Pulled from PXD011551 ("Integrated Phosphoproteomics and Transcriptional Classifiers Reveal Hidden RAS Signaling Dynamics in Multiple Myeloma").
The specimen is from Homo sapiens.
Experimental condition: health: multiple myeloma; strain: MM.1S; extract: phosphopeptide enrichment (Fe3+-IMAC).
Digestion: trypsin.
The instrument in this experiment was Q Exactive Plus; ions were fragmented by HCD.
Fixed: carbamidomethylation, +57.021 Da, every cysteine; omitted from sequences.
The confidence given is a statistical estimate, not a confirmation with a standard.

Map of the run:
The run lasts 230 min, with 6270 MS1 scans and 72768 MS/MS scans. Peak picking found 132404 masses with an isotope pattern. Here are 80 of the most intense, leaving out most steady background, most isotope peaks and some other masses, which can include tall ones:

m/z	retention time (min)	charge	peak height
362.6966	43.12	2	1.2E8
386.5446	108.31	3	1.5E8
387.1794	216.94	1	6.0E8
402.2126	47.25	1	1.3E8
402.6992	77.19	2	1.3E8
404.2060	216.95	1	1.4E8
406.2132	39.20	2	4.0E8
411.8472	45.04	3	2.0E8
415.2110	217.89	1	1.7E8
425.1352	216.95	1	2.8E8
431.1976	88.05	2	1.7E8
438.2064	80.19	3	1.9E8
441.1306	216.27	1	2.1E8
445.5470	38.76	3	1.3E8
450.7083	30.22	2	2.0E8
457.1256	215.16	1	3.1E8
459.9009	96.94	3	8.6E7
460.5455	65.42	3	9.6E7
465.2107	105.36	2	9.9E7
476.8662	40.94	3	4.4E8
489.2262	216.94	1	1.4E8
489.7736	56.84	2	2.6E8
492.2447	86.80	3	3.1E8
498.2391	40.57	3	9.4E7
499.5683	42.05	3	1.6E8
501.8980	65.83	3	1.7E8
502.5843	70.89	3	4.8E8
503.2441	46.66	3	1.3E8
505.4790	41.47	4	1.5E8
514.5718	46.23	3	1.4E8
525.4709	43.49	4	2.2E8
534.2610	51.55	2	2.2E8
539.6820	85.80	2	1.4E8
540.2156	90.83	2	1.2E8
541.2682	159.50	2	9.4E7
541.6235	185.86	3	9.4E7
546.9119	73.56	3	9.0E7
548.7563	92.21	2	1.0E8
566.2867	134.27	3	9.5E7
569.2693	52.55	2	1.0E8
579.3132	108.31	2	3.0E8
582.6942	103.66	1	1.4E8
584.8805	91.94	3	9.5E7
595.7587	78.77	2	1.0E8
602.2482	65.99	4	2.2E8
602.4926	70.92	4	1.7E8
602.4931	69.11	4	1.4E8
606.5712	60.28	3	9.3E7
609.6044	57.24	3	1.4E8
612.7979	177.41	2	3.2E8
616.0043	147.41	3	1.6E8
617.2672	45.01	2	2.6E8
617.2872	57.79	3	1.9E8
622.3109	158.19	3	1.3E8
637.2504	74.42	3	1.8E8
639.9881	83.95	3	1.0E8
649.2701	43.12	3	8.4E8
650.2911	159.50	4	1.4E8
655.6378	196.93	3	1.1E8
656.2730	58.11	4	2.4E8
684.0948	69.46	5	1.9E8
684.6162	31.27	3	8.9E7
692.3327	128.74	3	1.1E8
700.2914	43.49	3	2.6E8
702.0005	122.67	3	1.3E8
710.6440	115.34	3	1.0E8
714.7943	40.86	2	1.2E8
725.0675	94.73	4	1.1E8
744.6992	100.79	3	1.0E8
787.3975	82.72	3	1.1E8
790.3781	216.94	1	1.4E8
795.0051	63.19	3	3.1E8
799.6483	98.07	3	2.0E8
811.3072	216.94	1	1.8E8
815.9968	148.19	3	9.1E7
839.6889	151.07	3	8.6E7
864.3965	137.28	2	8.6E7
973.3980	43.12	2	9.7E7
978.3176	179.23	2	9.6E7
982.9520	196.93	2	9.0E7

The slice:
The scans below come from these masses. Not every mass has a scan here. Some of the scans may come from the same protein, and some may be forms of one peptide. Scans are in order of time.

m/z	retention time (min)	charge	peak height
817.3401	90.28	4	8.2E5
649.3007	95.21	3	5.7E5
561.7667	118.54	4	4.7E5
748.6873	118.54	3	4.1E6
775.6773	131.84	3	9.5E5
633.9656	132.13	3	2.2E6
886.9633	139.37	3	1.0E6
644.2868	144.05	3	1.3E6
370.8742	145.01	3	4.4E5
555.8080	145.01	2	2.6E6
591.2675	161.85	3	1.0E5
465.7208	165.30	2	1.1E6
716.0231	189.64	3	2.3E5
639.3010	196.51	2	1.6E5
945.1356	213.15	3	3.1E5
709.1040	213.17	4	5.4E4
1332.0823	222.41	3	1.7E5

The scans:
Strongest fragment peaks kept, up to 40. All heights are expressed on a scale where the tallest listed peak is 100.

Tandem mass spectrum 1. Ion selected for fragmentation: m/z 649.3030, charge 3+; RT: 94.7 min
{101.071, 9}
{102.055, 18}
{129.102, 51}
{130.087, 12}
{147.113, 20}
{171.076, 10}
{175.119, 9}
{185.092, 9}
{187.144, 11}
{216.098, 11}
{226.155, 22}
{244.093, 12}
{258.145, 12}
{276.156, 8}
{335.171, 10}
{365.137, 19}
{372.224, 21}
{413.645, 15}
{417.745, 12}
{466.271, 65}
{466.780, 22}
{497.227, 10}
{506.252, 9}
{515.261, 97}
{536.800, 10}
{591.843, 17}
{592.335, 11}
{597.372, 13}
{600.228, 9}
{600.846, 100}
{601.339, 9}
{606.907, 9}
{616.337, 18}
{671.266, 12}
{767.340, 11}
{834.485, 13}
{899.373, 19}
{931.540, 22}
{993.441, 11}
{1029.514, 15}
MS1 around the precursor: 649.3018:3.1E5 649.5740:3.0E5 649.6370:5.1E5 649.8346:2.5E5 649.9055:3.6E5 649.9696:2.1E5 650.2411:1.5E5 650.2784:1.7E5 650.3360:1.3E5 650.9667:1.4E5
Marked peaks: 101.071 (a1), 102.055 (Imm-E), 129.102 (y1-18), 130.087 (y1-17), 147.113 (y1), 216.098 (b2), 226.155 (internal-PK), 244.093 (internal-GDA), 258.145 (y3-17), 372.224 (y4), 417.745 (y9-98^2+), 466.271 (y10-98^2+), 506.252 (y10-18^2+), 515.261 (y10^2+), 597.372 (y6), 600.228 (b6-18), 671.266 (b7-18), 834.485 (y9-98), 899.373 (b9-18), 931.540 (y10-98), 1029.514 (y10)
Hits:
1) QSTEGDALDPPAS[Phospho]PKPAGK - 90%
From: AT-rich interactive domain-containing protein 5A (ARID5A, Q03989)

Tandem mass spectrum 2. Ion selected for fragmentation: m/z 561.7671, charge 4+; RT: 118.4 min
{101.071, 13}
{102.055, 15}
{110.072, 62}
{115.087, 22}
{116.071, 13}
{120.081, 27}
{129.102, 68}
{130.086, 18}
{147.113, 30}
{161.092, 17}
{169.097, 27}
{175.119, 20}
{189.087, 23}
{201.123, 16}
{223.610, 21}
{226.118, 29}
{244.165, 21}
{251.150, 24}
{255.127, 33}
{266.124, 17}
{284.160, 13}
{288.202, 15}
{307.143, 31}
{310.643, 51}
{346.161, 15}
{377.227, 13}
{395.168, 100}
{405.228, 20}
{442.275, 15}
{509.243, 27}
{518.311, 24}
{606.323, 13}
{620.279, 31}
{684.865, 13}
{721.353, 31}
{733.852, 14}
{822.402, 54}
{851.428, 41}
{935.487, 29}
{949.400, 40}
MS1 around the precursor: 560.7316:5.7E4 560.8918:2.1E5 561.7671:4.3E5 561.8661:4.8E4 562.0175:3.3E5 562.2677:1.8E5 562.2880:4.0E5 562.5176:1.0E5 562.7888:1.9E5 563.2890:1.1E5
Marked peaks: 101.071 (Imm-Q), 102.055 (Imm-E), 110.072 (Imm-H), 129.102 (y1-18), 130.086 (y1-17), 147.113 (y1), 169.097 (internal-PA), 226.118 (internal-PQ), 244.165 (y2), 251.150 (internal-HL), 266.124 (b3), 310.643 (b6^2+), 346.161 (b7^2+), 395.168 (b4), 405.228 (internal-PAVH), 518.311 (internal-PAVHL), 620.279 (b6), 684.865 (y13-98^2+), 733.852 (y13^2+), 851.428 (y8-98), 949.400 (y8)
Hits:
1) HGAEPQASPAVHLPES[Phospho]PQSPK - 70%
2) HGAEPQASPAVHLPESPQS[Phospho]PK - 20%
From: AT-rich interactive domain-containing protein 5A (ARID5A, Q03989)

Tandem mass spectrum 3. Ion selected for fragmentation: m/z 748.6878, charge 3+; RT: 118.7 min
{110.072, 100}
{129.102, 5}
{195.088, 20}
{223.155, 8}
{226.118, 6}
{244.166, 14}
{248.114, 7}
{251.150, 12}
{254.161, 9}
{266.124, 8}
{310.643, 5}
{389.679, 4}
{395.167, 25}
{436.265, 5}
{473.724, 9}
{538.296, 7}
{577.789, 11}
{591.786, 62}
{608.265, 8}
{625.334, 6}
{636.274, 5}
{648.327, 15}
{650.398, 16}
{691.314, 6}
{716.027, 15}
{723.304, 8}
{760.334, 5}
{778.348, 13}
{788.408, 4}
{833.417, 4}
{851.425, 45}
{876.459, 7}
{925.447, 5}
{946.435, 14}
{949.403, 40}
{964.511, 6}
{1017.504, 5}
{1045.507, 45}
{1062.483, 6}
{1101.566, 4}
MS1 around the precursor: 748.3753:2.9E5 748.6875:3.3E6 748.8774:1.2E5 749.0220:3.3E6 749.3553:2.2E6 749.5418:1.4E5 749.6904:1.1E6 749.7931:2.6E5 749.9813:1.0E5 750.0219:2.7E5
Marked peaks: 110.072 (Imm-H), 129.102 (y1-18), 195.088 (b2), 223.155 (internal-HL-28), 226.118 (internal-PQ), 244.166 (y2), 248.114 (b3-18), 251.150 (internal-HL), 266.124 (b3), 310.643 (b6^2+), 389.679 (b8^2+), 395.167 (b4), 473.724 (b10^2+), 538.296 (y5-98), 591.786 (b12^2+), 625.334 (y6-98), 636.274 (y5), 648.327 (b13^2+), 691.314 (b7), 716.027 (prec-98^3+), 723.304 (y6), 760.334 (b8-18), 778.348 (b8), 851.425 (y8-98), 876.459 (y17-98^2+), 925.447 (y17^2+), 946.435 (b10), 949.403 (y8), 964.511 (y9-98), 1045.507 (b11), 1062.483 (y9), 1101.566 (y10-98)
Hits:
1) HGAEPQASPAVHLPESPQS[Phospho]PK - 95%
From: AT-rich interactive domain-containing protein 5A (ARID5A, Q03989)

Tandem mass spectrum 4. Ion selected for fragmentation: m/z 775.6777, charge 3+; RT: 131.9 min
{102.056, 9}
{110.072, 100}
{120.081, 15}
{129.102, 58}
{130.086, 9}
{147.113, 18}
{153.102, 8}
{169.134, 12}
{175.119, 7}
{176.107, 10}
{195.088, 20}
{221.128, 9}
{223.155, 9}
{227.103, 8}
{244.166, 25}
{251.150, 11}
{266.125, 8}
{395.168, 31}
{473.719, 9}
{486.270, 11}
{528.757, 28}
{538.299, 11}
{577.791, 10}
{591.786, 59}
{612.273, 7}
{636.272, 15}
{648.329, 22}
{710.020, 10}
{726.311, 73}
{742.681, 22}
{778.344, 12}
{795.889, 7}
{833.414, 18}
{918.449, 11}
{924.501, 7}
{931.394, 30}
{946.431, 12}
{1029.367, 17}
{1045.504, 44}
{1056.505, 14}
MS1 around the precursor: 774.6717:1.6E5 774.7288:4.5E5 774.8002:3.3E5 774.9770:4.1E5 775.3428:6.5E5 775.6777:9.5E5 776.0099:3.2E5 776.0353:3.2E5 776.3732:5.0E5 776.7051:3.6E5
Marked peaks: 102.056 (Imm-E), 110.072 (Imm-H), 129.102 (y1-18), 130.086 (y1-17), 147.113 (y1), 195.088 (b2), 221.128 (y4-98^2+), 223.155 (internal-HL-28), 227.103 (internal-EP), 244.166 (y2), 251.150 (internal-HL), 266.125 (b3), 395.168 (b4), 473.719 (b10^2+), 538.299 (y5-98), 591.786 (b12^2+), 636.272 (y5), 648.329 (b13^2+), 742.681 (prec-98^3+), 778.344 (b8), 795.889 (b16-98^2+), 931.394 (y8-98), 946.431 (b10), 1029.367 (y8), 1045.504 (b11)
Hits:
1) HGAEPQASPAVHLPES[Phospho]PQS[Phospho]PK via the M+1 peak - 99%
From: AT-rich interactive domain-containing protein 5A (ARID5A, Q03989)

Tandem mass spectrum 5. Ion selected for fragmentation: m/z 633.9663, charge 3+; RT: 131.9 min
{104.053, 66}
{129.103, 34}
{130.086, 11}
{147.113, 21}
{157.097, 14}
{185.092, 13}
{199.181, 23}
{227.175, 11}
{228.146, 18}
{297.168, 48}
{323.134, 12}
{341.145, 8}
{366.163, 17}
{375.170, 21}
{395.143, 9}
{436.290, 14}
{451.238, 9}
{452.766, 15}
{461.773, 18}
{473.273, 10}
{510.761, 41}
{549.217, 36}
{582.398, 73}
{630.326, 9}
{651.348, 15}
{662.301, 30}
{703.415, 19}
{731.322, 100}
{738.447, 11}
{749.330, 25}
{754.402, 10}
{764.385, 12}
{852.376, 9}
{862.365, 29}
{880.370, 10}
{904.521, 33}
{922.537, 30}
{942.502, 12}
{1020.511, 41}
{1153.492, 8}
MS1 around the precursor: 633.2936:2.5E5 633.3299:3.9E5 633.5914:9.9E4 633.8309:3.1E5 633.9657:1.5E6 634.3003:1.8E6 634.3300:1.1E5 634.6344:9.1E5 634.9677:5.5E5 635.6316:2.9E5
Marked peaks: 104.053 (Imm-M), 129.103 (y1-18), 130.086 (y1-17), 147.113 (y1), 157.097 (internal-PS-28), 185.092 (internal-PS), 228.146 (b2), 297.168 (b3-98), 366.163 (b7-18^2+), 375.170 (b7^2+), 395.143 (b3), 436.290 (internal-PPIK), 451.238 (b5-98), 461.773 (y9-98^2+), 510.761 (y9^2+), 549.217 (b5), 582.398 (y5), 662.301 (b6), 731.322 (b7-18), 738.447 (y7-98), 749.330 (b7), 852.376 (a8), 862.365 (b8-18), 880.370 (b8), 922.537 (y9-98), 1020.511 (y9)
Hits:
1) RAS[Phospho]PGLSMPSSS[Phospho]PPIKK - 80%
2) RAS[Phospho]PGLSMPSS[Phospho]SPPIKK - 15%
From: Krueppel-like factor 3 (KLF3, P57682)

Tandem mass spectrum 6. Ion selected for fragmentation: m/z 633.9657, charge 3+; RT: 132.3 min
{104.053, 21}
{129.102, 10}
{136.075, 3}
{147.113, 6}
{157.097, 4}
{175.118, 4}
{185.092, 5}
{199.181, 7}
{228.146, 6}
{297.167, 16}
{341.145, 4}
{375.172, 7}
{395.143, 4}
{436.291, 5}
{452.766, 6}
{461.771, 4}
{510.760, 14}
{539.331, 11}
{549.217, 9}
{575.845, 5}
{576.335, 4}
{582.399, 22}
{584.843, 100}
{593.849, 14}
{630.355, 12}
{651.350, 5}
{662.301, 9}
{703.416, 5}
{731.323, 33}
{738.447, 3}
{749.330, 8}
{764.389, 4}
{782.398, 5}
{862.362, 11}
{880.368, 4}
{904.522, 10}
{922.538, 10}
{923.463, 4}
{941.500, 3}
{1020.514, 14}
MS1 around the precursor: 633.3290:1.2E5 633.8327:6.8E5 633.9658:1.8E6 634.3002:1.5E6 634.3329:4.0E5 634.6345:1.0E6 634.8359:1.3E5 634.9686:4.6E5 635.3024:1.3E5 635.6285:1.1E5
Marked peaks: 104.053 (Imm-M), 129.102 (y1-18), 147.113 (y1), 157.097 (internal-PS-28), 185.092 (internal-PS), 228.146 (b2), 297.167 (b3-98), 375.172 (b7^2+), 395.143 (b3), 436.291 (internal-PPIK), 461.771 (y9-98^2+), 510.760 (y9^2+), 549.217 (b5), 582.399 (y5), 651.350 (b7-98), 662.301 (b6), 731.323 (b7-18), 738.447 (y7-98), 749.330 (b7), 782.398 (b8-98), 862.362 (b8-18), 880.368 (b8), 922.538 (y9-98), 923.463 (y8), 1020.514 (y9)
Hits:
1) RAS[Phospho]PGLSMPSSS[Phospho]PPIKK - 80%
2) RAS[Phospho]PGLSMPSS[Phospho]SPPIKK - 10%
3) RAS[Phospho]PGLSMPS[Phospho]SSPPIKK - 10%
From: Krueppel-like factor 3 (KLF3, P57682)

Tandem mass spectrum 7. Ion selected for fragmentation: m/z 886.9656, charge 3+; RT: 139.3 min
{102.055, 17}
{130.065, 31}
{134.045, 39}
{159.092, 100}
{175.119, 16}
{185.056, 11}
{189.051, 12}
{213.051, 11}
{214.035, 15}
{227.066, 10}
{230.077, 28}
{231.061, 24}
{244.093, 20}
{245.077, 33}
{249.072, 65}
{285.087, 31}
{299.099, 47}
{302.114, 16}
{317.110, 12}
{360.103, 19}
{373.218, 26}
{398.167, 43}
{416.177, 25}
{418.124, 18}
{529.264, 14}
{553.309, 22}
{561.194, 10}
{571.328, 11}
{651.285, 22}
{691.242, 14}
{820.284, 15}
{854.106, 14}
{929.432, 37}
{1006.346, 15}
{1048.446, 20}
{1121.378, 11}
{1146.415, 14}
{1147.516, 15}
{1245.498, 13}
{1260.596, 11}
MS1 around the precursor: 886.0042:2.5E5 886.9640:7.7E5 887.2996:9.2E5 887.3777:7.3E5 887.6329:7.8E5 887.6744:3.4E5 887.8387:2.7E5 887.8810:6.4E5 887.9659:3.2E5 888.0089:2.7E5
Marked peaks: 102.055 (Imm-E), 134.045 (y1), 159.092 (Imm-W), 231.061 (y2-18), 244.093 (internal-AGD), 249.072 (y2), 360.103 (internal-DED), 561.194 (b10^2+), 691.242 (b6), 820.284 (b7), 1006.346 (b9), 1121.378 (b10)
Hits:
1) AIHS[Phospho]SDEGEDQAGDEDEDDEWDD - 50%
2) AIHSS[Phospho]DEGEDQAGDEDEDDEWDD - 35%
From: Actin nucleation-promoting factor WAS (WAS, P42768)

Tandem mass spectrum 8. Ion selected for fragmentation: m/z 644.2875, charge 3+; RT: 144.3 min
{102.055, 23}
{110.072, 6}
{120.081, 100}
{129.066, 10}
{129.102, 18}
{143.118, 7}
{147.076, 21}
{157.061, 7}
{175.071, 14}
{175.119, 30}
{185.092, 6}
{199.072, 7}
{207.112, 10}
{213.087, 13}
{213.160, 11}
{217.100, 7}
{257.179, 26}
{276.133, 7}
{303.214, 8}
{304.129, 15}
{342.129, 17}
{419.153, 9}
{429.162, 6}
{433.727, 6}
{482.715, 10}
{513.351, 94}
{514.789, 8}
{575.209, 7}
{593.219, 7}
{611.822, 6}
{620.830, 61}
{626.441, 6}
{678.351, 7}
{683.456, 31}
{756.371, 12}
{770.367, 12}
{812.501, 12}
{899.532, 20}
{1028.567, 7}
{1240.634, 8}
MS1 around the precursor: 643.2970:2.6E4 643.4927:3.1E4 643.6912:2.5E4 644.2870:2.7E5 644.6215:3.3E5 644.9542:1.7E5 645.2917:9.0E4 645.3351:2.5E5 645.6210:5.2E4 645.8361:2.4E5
Marked peaks: 102.055 (Imm-E), 120.081 (Imm-F), 147.076 (a2), 157.061 (b2-18), 175.071 (b2), 175.119 (y1), 185.092 (internal-DP-28), 213.087 (internal-DP), 257.179 (y4^2+), 303.214 (y2), 304.129 (b3-18), 342.129 (internal-PDE), 429.162 (internal-PDES), 513.351 (y4), 514.789 (y9^2+), 593.219 (b6-98), 611.822 (y11-18^2+), 620.830 (y11^2+), 626.441 (y5), 683.456 (y6), 756.371 (y14-98^2+), 812.501 (y7), 899.532 (y8), 1028.567 (y9)
Hits:
1) SSFSS[Phospho]DPDESEGIPLKR - 60%
2) SSFS[Phospho]SDPDESEGIPLKR - 35%
From: Isoform Short of Proliferation marker protein Ki-67 (MKI67, P46013-2)

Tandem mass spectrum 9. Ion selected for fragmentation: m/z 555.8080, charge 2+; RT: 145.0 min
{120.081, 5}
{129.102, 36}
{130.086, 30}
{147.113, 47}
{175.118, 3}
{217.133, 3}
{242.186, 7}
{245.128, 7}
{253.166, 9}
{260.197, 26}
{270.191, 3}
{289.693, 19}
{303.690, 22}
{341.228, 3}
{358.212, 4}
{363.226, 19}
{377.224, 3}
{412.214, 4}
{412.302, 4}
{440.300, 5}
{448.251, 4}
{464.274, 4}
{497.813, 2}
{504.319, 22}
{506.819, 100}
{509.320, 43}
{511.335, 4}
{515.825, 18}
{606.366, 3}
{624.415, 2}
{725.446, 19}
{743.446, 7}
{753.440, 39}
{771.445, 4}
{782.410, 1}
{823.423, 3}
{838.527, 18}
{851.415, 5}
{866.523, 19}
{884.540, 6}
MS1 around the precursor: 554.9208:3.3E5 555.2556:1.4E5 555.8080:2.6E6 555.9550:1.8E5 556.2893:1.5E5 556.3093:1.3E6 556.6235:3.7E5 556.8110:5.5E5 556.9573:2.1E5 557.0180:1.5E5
Marked peaks: 120.081 (Imm-F), 129.102 (y1-18), 130.086 (y1-17), 147.113 (y1), 217.133 (internal-PF-28), 242.186 (y2-18), 245.128 (internal-PF), 253.166 (b2-17), 260.197 (y2), 270.191 (b2), 303.690 (b6-98^2+), 341.228 (b3), 358.212 (internal-PFL), 377.224 (b7-98^2+), 412.214 (y7-18^2+), 412.302 (a4), 440.300 (b4), 504.319 (y4), 506.819 (prec-98^2+), 509.320 (b5-98), 606.366 (b6-98), 743.446 (y7-98), 753.440 (b7-98), 823.423 (y7-18), 851.415 (b7), 866.523 (b8-98)
Hits:
1) LRAVS[Phospho]PFLK - 99%
From: AT-rich interactive domain-containing protein 5A (ARID5A, Q03989)

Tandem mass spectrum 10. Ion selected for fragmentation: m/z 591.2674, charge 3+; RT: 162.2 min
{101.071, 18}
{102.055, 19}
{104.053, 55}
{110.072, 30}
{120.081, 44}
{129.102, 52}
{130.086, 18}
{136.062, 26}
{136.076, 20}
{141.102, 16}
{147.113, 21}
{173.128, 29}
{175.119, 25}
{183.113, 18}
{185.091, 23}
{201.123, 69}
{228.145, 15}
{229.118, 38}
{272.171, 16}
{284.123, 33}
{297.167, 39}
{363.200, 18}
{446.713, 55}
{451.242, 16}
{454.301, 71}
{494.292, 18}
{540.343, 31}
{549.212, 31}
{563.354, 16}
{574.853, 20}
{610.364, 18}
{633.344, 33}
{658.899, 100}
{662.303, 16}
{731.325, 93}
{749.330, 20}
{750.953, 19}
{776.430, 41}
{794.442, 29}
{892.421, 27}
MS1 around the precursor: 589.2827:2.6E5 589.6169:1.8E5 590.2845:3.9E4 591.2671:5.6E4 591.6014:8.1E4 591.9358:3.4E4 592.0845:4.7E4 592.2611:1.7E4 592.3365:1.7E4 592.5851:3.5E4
Marked peaks: 104.053 (Imm-M), 129.102 (y1-18), 130.086 (y1-17), 147.113 (y1), 173.128 (internal-LS-28), 183.113 (internal-LS-18), 185.091 (internal-PS), 201.123 (internal-LS), 228.145 (b2), 297.167 (b3-98), 446.713 (y8^2+), 451.242 (b5-98), 454.301 (y4), 549.212 (b5), 610.364 (y6-98), 662.303 (b6), 731.325 (b7-18), 749.330 (b7), 794.442 (y8-98), 892.421 (y8)
Hits:
1) RAS[Phospho]PGLSMPSSS[Phospho]PPIK - 65%
2) RAS[Phospho]PGLSMPSS[Phospho]SPPIK - 25%
3) RAS[Phospho]PGLSMPS[Phospho]SSPPIK - 5%
From: Krueppel-like factor 3 (KLF3, P57682)

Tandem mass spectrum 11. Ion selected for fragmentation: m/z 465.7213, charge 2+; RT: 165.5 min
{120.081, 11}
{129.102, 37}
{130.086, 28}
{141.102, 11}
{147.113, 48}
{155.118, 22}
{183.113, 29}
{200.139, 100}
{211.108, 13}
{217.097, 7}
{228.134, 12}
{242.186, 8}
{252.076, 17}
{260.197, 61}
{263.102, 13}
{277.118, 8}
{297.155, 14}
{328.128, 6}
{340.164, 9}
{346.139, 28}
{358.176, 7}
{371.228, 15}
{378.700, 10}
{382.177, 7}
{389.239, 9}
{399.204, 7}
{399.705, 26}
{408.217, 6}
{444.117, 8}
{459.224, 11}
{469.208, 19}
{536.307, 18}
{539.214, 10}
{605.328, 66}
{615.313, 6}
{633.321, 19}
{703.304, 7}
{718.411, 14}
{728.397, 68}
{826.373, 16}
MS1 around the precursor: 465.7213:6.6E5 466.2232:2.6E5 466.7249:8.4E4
Marked peaks: 120.081 (Imm-F), 129.102 (y1-18), 130.086 (y1-17), 147.113 (y1), 200.139 (a2), 211.108 (b2-17), 228.134 (b2), 242.186 (y2-18), 260.197 (y2), 277.118 (internal-FE), 297.155 (b3-98), 371.228 (y3-18), 389.239 (y3), 444.117 (internal-S[Phospho]FE), 536.307 (y4), 605.328 (y5-98), 703.304 (y5), 718.411 (y6-98)
Hits:
1) NLS[Phospho]FEIK - 99%
From: Tyrosine-protein phosphatase non-receptor type 12 (PTPN12, Q05209)

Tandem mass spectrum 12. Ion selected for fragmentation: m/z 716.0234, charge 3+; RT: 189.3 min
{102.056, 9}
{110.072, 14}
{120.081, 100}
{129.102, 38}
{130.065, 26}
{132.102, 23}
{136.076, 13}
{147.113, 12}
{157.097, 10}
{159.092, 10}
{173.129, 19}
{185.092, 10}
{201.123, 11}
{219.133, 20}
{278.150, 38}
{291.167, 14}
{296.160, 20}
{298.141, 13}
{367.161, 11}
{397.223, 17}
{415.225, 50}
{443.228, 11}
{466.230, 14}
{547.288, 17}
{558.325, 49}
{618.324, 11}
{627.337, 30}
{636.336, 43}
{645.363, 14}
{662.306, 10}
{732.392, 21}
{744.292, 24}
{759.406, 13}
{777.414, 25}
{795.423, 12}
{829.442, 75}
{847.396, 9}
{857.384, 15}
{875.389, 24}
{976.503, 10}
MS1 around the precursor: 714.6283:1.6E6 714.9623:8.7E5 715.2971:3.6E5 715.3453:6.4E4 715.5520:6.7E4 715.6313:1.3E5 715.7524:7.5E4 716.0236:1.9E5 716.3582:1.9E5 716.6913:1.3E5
Marked peaks: 102.056 (Imm-E), 120.081 (Imm-F), 129.102 (y1-18), 147.113 (y1), 157.097 (internal-PS-28), 185.092 (internal-PS), 278.150 (internal-PPT-18), 291.167 (y3), 296.160 (internal-PPT), 298.141 (internal-PAE), 415.225 (y9^2+), 443.228 (internal-PPTF), 466.230 (b5-98), 558.325 (y6), 636.336 (y13^2+), 645.363 (y7), 732.392 (y8), 744.292 (b7-18), 777.414 (b8-98), 829.442 (y9), 847.396 (a8), 857.384 (b8-18), 875.389 (b8), 976.503 (y10)
Hits:
1) VPAES[Phospho]PTLPPTFPSSPGLGSK - 90%
From: AT-rich interactive domain-containing protein 5A (ARID5A, Q03989)

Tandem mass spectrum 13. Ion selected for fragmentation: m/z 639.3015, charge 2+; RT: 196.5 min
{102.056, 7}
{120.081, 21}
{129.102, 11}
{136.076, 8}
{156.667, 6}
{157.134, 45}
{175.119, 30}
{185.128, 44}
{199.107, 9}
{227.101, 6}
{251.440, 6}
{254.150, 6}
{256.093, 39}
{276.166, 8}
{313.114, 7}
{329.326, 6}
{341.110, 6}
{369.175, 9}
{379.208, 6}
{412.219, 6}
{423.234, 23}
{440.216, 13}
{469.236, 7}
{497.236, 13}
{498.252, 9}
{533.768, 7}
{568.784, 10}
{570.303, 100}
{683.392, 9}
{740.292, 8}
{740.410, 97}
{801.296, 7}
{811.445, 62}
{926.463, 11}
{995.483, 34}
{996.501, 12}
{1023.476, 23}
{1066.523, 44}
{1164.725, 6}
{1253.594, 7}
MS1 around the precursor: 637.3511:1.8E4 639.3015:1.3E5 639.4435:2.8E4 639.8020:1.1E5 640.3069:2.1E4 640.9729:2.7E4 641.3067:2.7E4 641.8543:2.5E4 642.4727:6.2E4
Marked peaks: 120.081 (Imm-F), 157.134 (a2), 175.119 (y1), 185.128 (b2), 254.150 (b3-98), 276.166 (y2), 369.175 (b4-98), 423.234 (y3), 440.216 (b5-98), 497.236 (b6-98), 498.252 (y9-98^2+), 533.768 (y10-98^2+), 570.303 (y4), 683.392 (y5), 740.410 (y6), 811.445 (y7), 1066.523 (y10-98)
Hits:
1) LAS[Phospho]DAGIFFTR - 99%
From: Endophilin-B2 (SH3GLB2, Q9NR46)

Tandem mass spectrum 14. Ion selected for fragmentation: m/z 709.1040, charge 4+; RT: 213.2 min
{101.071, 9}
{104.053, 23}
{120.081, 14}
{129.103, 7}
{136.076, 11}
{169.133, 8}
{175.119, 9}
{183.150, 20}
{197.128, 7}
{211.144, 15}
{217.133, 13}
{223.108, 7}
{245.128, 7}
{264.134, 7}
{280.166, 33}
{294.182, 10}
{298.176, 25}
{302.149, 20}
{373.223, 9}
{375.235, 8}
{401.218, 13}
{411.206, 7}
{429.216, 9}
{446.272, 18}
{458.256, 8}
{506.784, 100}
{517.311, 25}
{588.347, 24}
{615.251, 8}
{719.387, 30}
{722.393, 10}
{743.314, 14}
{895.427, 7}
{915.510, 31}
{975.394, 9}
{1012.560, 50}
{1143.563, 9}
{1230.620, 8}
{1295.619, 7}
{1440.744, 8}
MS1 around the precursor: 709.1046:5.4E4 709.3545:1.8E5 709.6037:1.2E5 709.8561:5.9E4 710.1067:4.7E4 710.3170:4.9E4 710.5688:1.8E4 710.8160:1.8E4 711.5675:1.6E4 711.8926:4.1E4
Marked peaks: 101.071 (Imm-Q), 104.053 (Imm-M), 120.081 (Imm-F), 136.076 (Imm-Y), 169.133 (internal-VP-28), 175.119 (y1), 183.150 (internal-PL-28), 197.128 (internal-VP), 211.144 (internal-PL), 223.108 (a2), 245.128 (y2-17), 280.166 (internal-PLS-18), 294.182 (internal-PPV), 298.176 (internal-PLS), 302.149 (internal-PFG), 375.235 (y3), 401.218 (y8-17^2+), 429.216 (internal-PLSM), 446.272 (y4), 458.256 (y9^2+), 506.784 (y10^2+), 517.311 (y5), 588.347 (y6), 615.251 (internal-PPS[Phospho]PGV), 719.387 (y7), 895.427 (b9-98), 915.510 (y9), 975.394 (b9-18), 1012.560 (y10)
Hits:
1) YSPPS[Phospho]PGVQPFGVPLSMPPVMAAALSR - 60%
2) YS[Phospho]PPSPGVQPFGVPLSMPPVMAAALSR - 30%
From: Krueppel-like factor 3 (KLF3, P57682)

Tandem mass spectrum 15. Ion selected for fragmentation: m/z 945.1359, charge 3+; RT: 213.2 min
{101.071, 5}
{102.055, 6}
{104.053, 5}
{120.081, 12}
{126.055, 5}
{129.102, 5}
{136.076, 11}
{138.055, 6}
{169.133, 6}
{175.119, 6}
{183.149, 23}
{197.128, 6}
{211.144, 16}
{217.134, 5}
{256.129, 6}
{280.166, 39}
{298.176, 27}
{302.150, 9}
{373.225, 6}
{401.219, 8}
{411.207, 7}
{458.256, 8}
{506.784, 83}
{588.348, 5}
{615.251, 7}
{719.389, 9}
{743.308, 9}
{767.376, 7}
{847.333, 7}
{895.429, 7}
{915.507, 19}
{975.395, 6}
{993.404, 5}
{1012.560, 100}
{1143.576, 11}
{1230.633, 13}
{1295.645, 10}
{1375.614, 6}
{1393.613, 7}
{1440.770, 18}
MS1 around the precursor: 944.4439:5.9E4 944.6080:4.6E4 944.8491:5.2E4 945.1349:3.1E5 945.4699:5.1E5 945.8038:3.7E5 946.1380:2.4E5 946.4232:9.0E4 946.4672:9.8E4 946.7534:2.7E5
Marked peaks: 101.071 (Imm-Q), 104.053 (Imm-M), 120.081 (Imm-F), 136.076 (Imm-Y), 169.133 (internal-VP-28), 175.119 (y1), 183.149 (internal-PL-28), 197.128 (internal-VP), 211.144 (internal-PL), 280.166 (internal-PLS-18), 298.176 (internal-PLS), 302.150 (internal-PFG), 401.219 (y8-17^2+), 458.256 (y9^2+), 506.784 (y10^2+), 588.348 (y6), 615.251 (internal-PPS[Phospho]PGV), 719.389 (y7), 767.376 (b8-98), 847.333 (b8-18), 895.429 (b9-98), 915.507 (y9), 975.395 (b9-18), 993.404 (b9), 1012.560 (y10), 1230.633 (y12), 1295.645 (b13-98), 1375.614 (b13-18), 1393.613 (b13), 1440.770 (y14)
Hits:
1) YSPPS[Phospho]PGVQPFGVPLSMPPVMAAALSR - 50%
2) YS[Phospho]PPSPGVQPFGVPLSMPPVMAAALSR - 40%
From: Krueppel-like factor 3 (KLF3, P57682)

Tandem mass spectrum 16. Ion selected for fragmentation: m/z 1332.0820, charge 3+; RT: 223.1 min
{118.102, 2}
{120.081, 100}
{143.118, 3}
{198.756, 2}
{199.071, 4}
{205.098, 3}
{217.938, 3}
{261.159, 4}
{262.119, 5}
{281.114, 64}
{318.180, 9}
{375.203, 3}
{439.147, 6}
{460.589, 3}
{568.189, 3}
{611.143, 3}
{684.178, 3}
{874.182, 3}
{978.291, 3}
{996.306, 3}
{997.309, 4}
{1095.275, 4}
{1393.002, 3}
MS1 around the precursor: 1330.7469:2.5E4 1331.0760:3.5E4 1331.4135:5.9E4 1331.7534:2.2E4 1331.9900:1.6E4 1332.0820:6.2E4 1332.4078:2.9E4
Marked peaks: nothing assigned
Hits: no confident match

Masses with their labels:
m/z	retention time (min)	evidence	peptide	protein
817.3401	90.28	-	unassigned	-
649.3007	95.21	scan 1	QSTEGDALDPPAS[Phospho]PKPAGK	ARID5A
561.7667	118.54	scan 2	HGAEPQASPAVHLPES[Phospho]PQSPK (site uncertain)	ARID5A
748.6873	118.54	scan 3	HGAEPQASPAVHLPESPQS[Phospho]PK	ARID5A
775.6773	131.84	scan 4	HGAEPQASPAVHLPES[Phospho]PQS[Phospho]PK via the M+1 peak	ARID5A
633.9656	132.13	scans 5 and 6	RAS[Phospho]PGLSMPSSS[Phospho]PPIKK (site uncertain)	KLF3
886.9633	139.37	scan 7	AIHS[Phospho]SDEGEDQAGDEDEDDEWDD (site uncertain)	WAS
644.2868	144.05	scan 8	SSFSS[Phospho]DPDESEGIPLKR (site uncertain)	MKI67
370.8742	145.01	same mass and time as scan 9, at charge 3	LRAVS[Phospho]PFLK	ARID5A
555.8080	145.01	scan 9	LRAVS[Phospho]PFLK	ARID5A
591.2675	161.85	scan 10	RAS[Phospho]PGLSMPSSS[Phospho]PPIK (site uncertain)	KLF3
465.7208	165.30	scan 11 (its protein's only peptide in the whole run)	NLS[Phospho]FEIK	PTPN12 (rests on one peptide)
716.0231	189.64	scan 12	VPAES[Phospho]PTLPPTFPSSPGLGSK	ARID5A
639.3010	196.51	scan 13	LAS[Phospho]DAGIFFTR	SH3GLB2
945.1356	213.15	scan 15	YSPPS[Phospho]PGVQPFGVPLSMPPVMAAALSR (site uncertain)	KLF3
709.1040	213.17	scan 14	YSPPS[Phospho]PGVQPFGVPLSMPPVMAAALSR (site uncertain)	KLF3
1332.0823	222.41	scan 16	unassigned	-

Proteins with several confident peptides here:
- Scans 1, 2, 3, 4, 9 and 12: 4 peptides of AT-rich interactive domain-containing protein 5A (ARID5A, Q03989). These scans cover residues 11-29, 282-302, 424-444 and 459-467 of its 594 residues.
- Scans 5, 6, 10, 14 and 15: 3 peptides of Krueppel-like factor 3 (KLF3, P57682). These scans cover residues 90-133 of its 345 residues.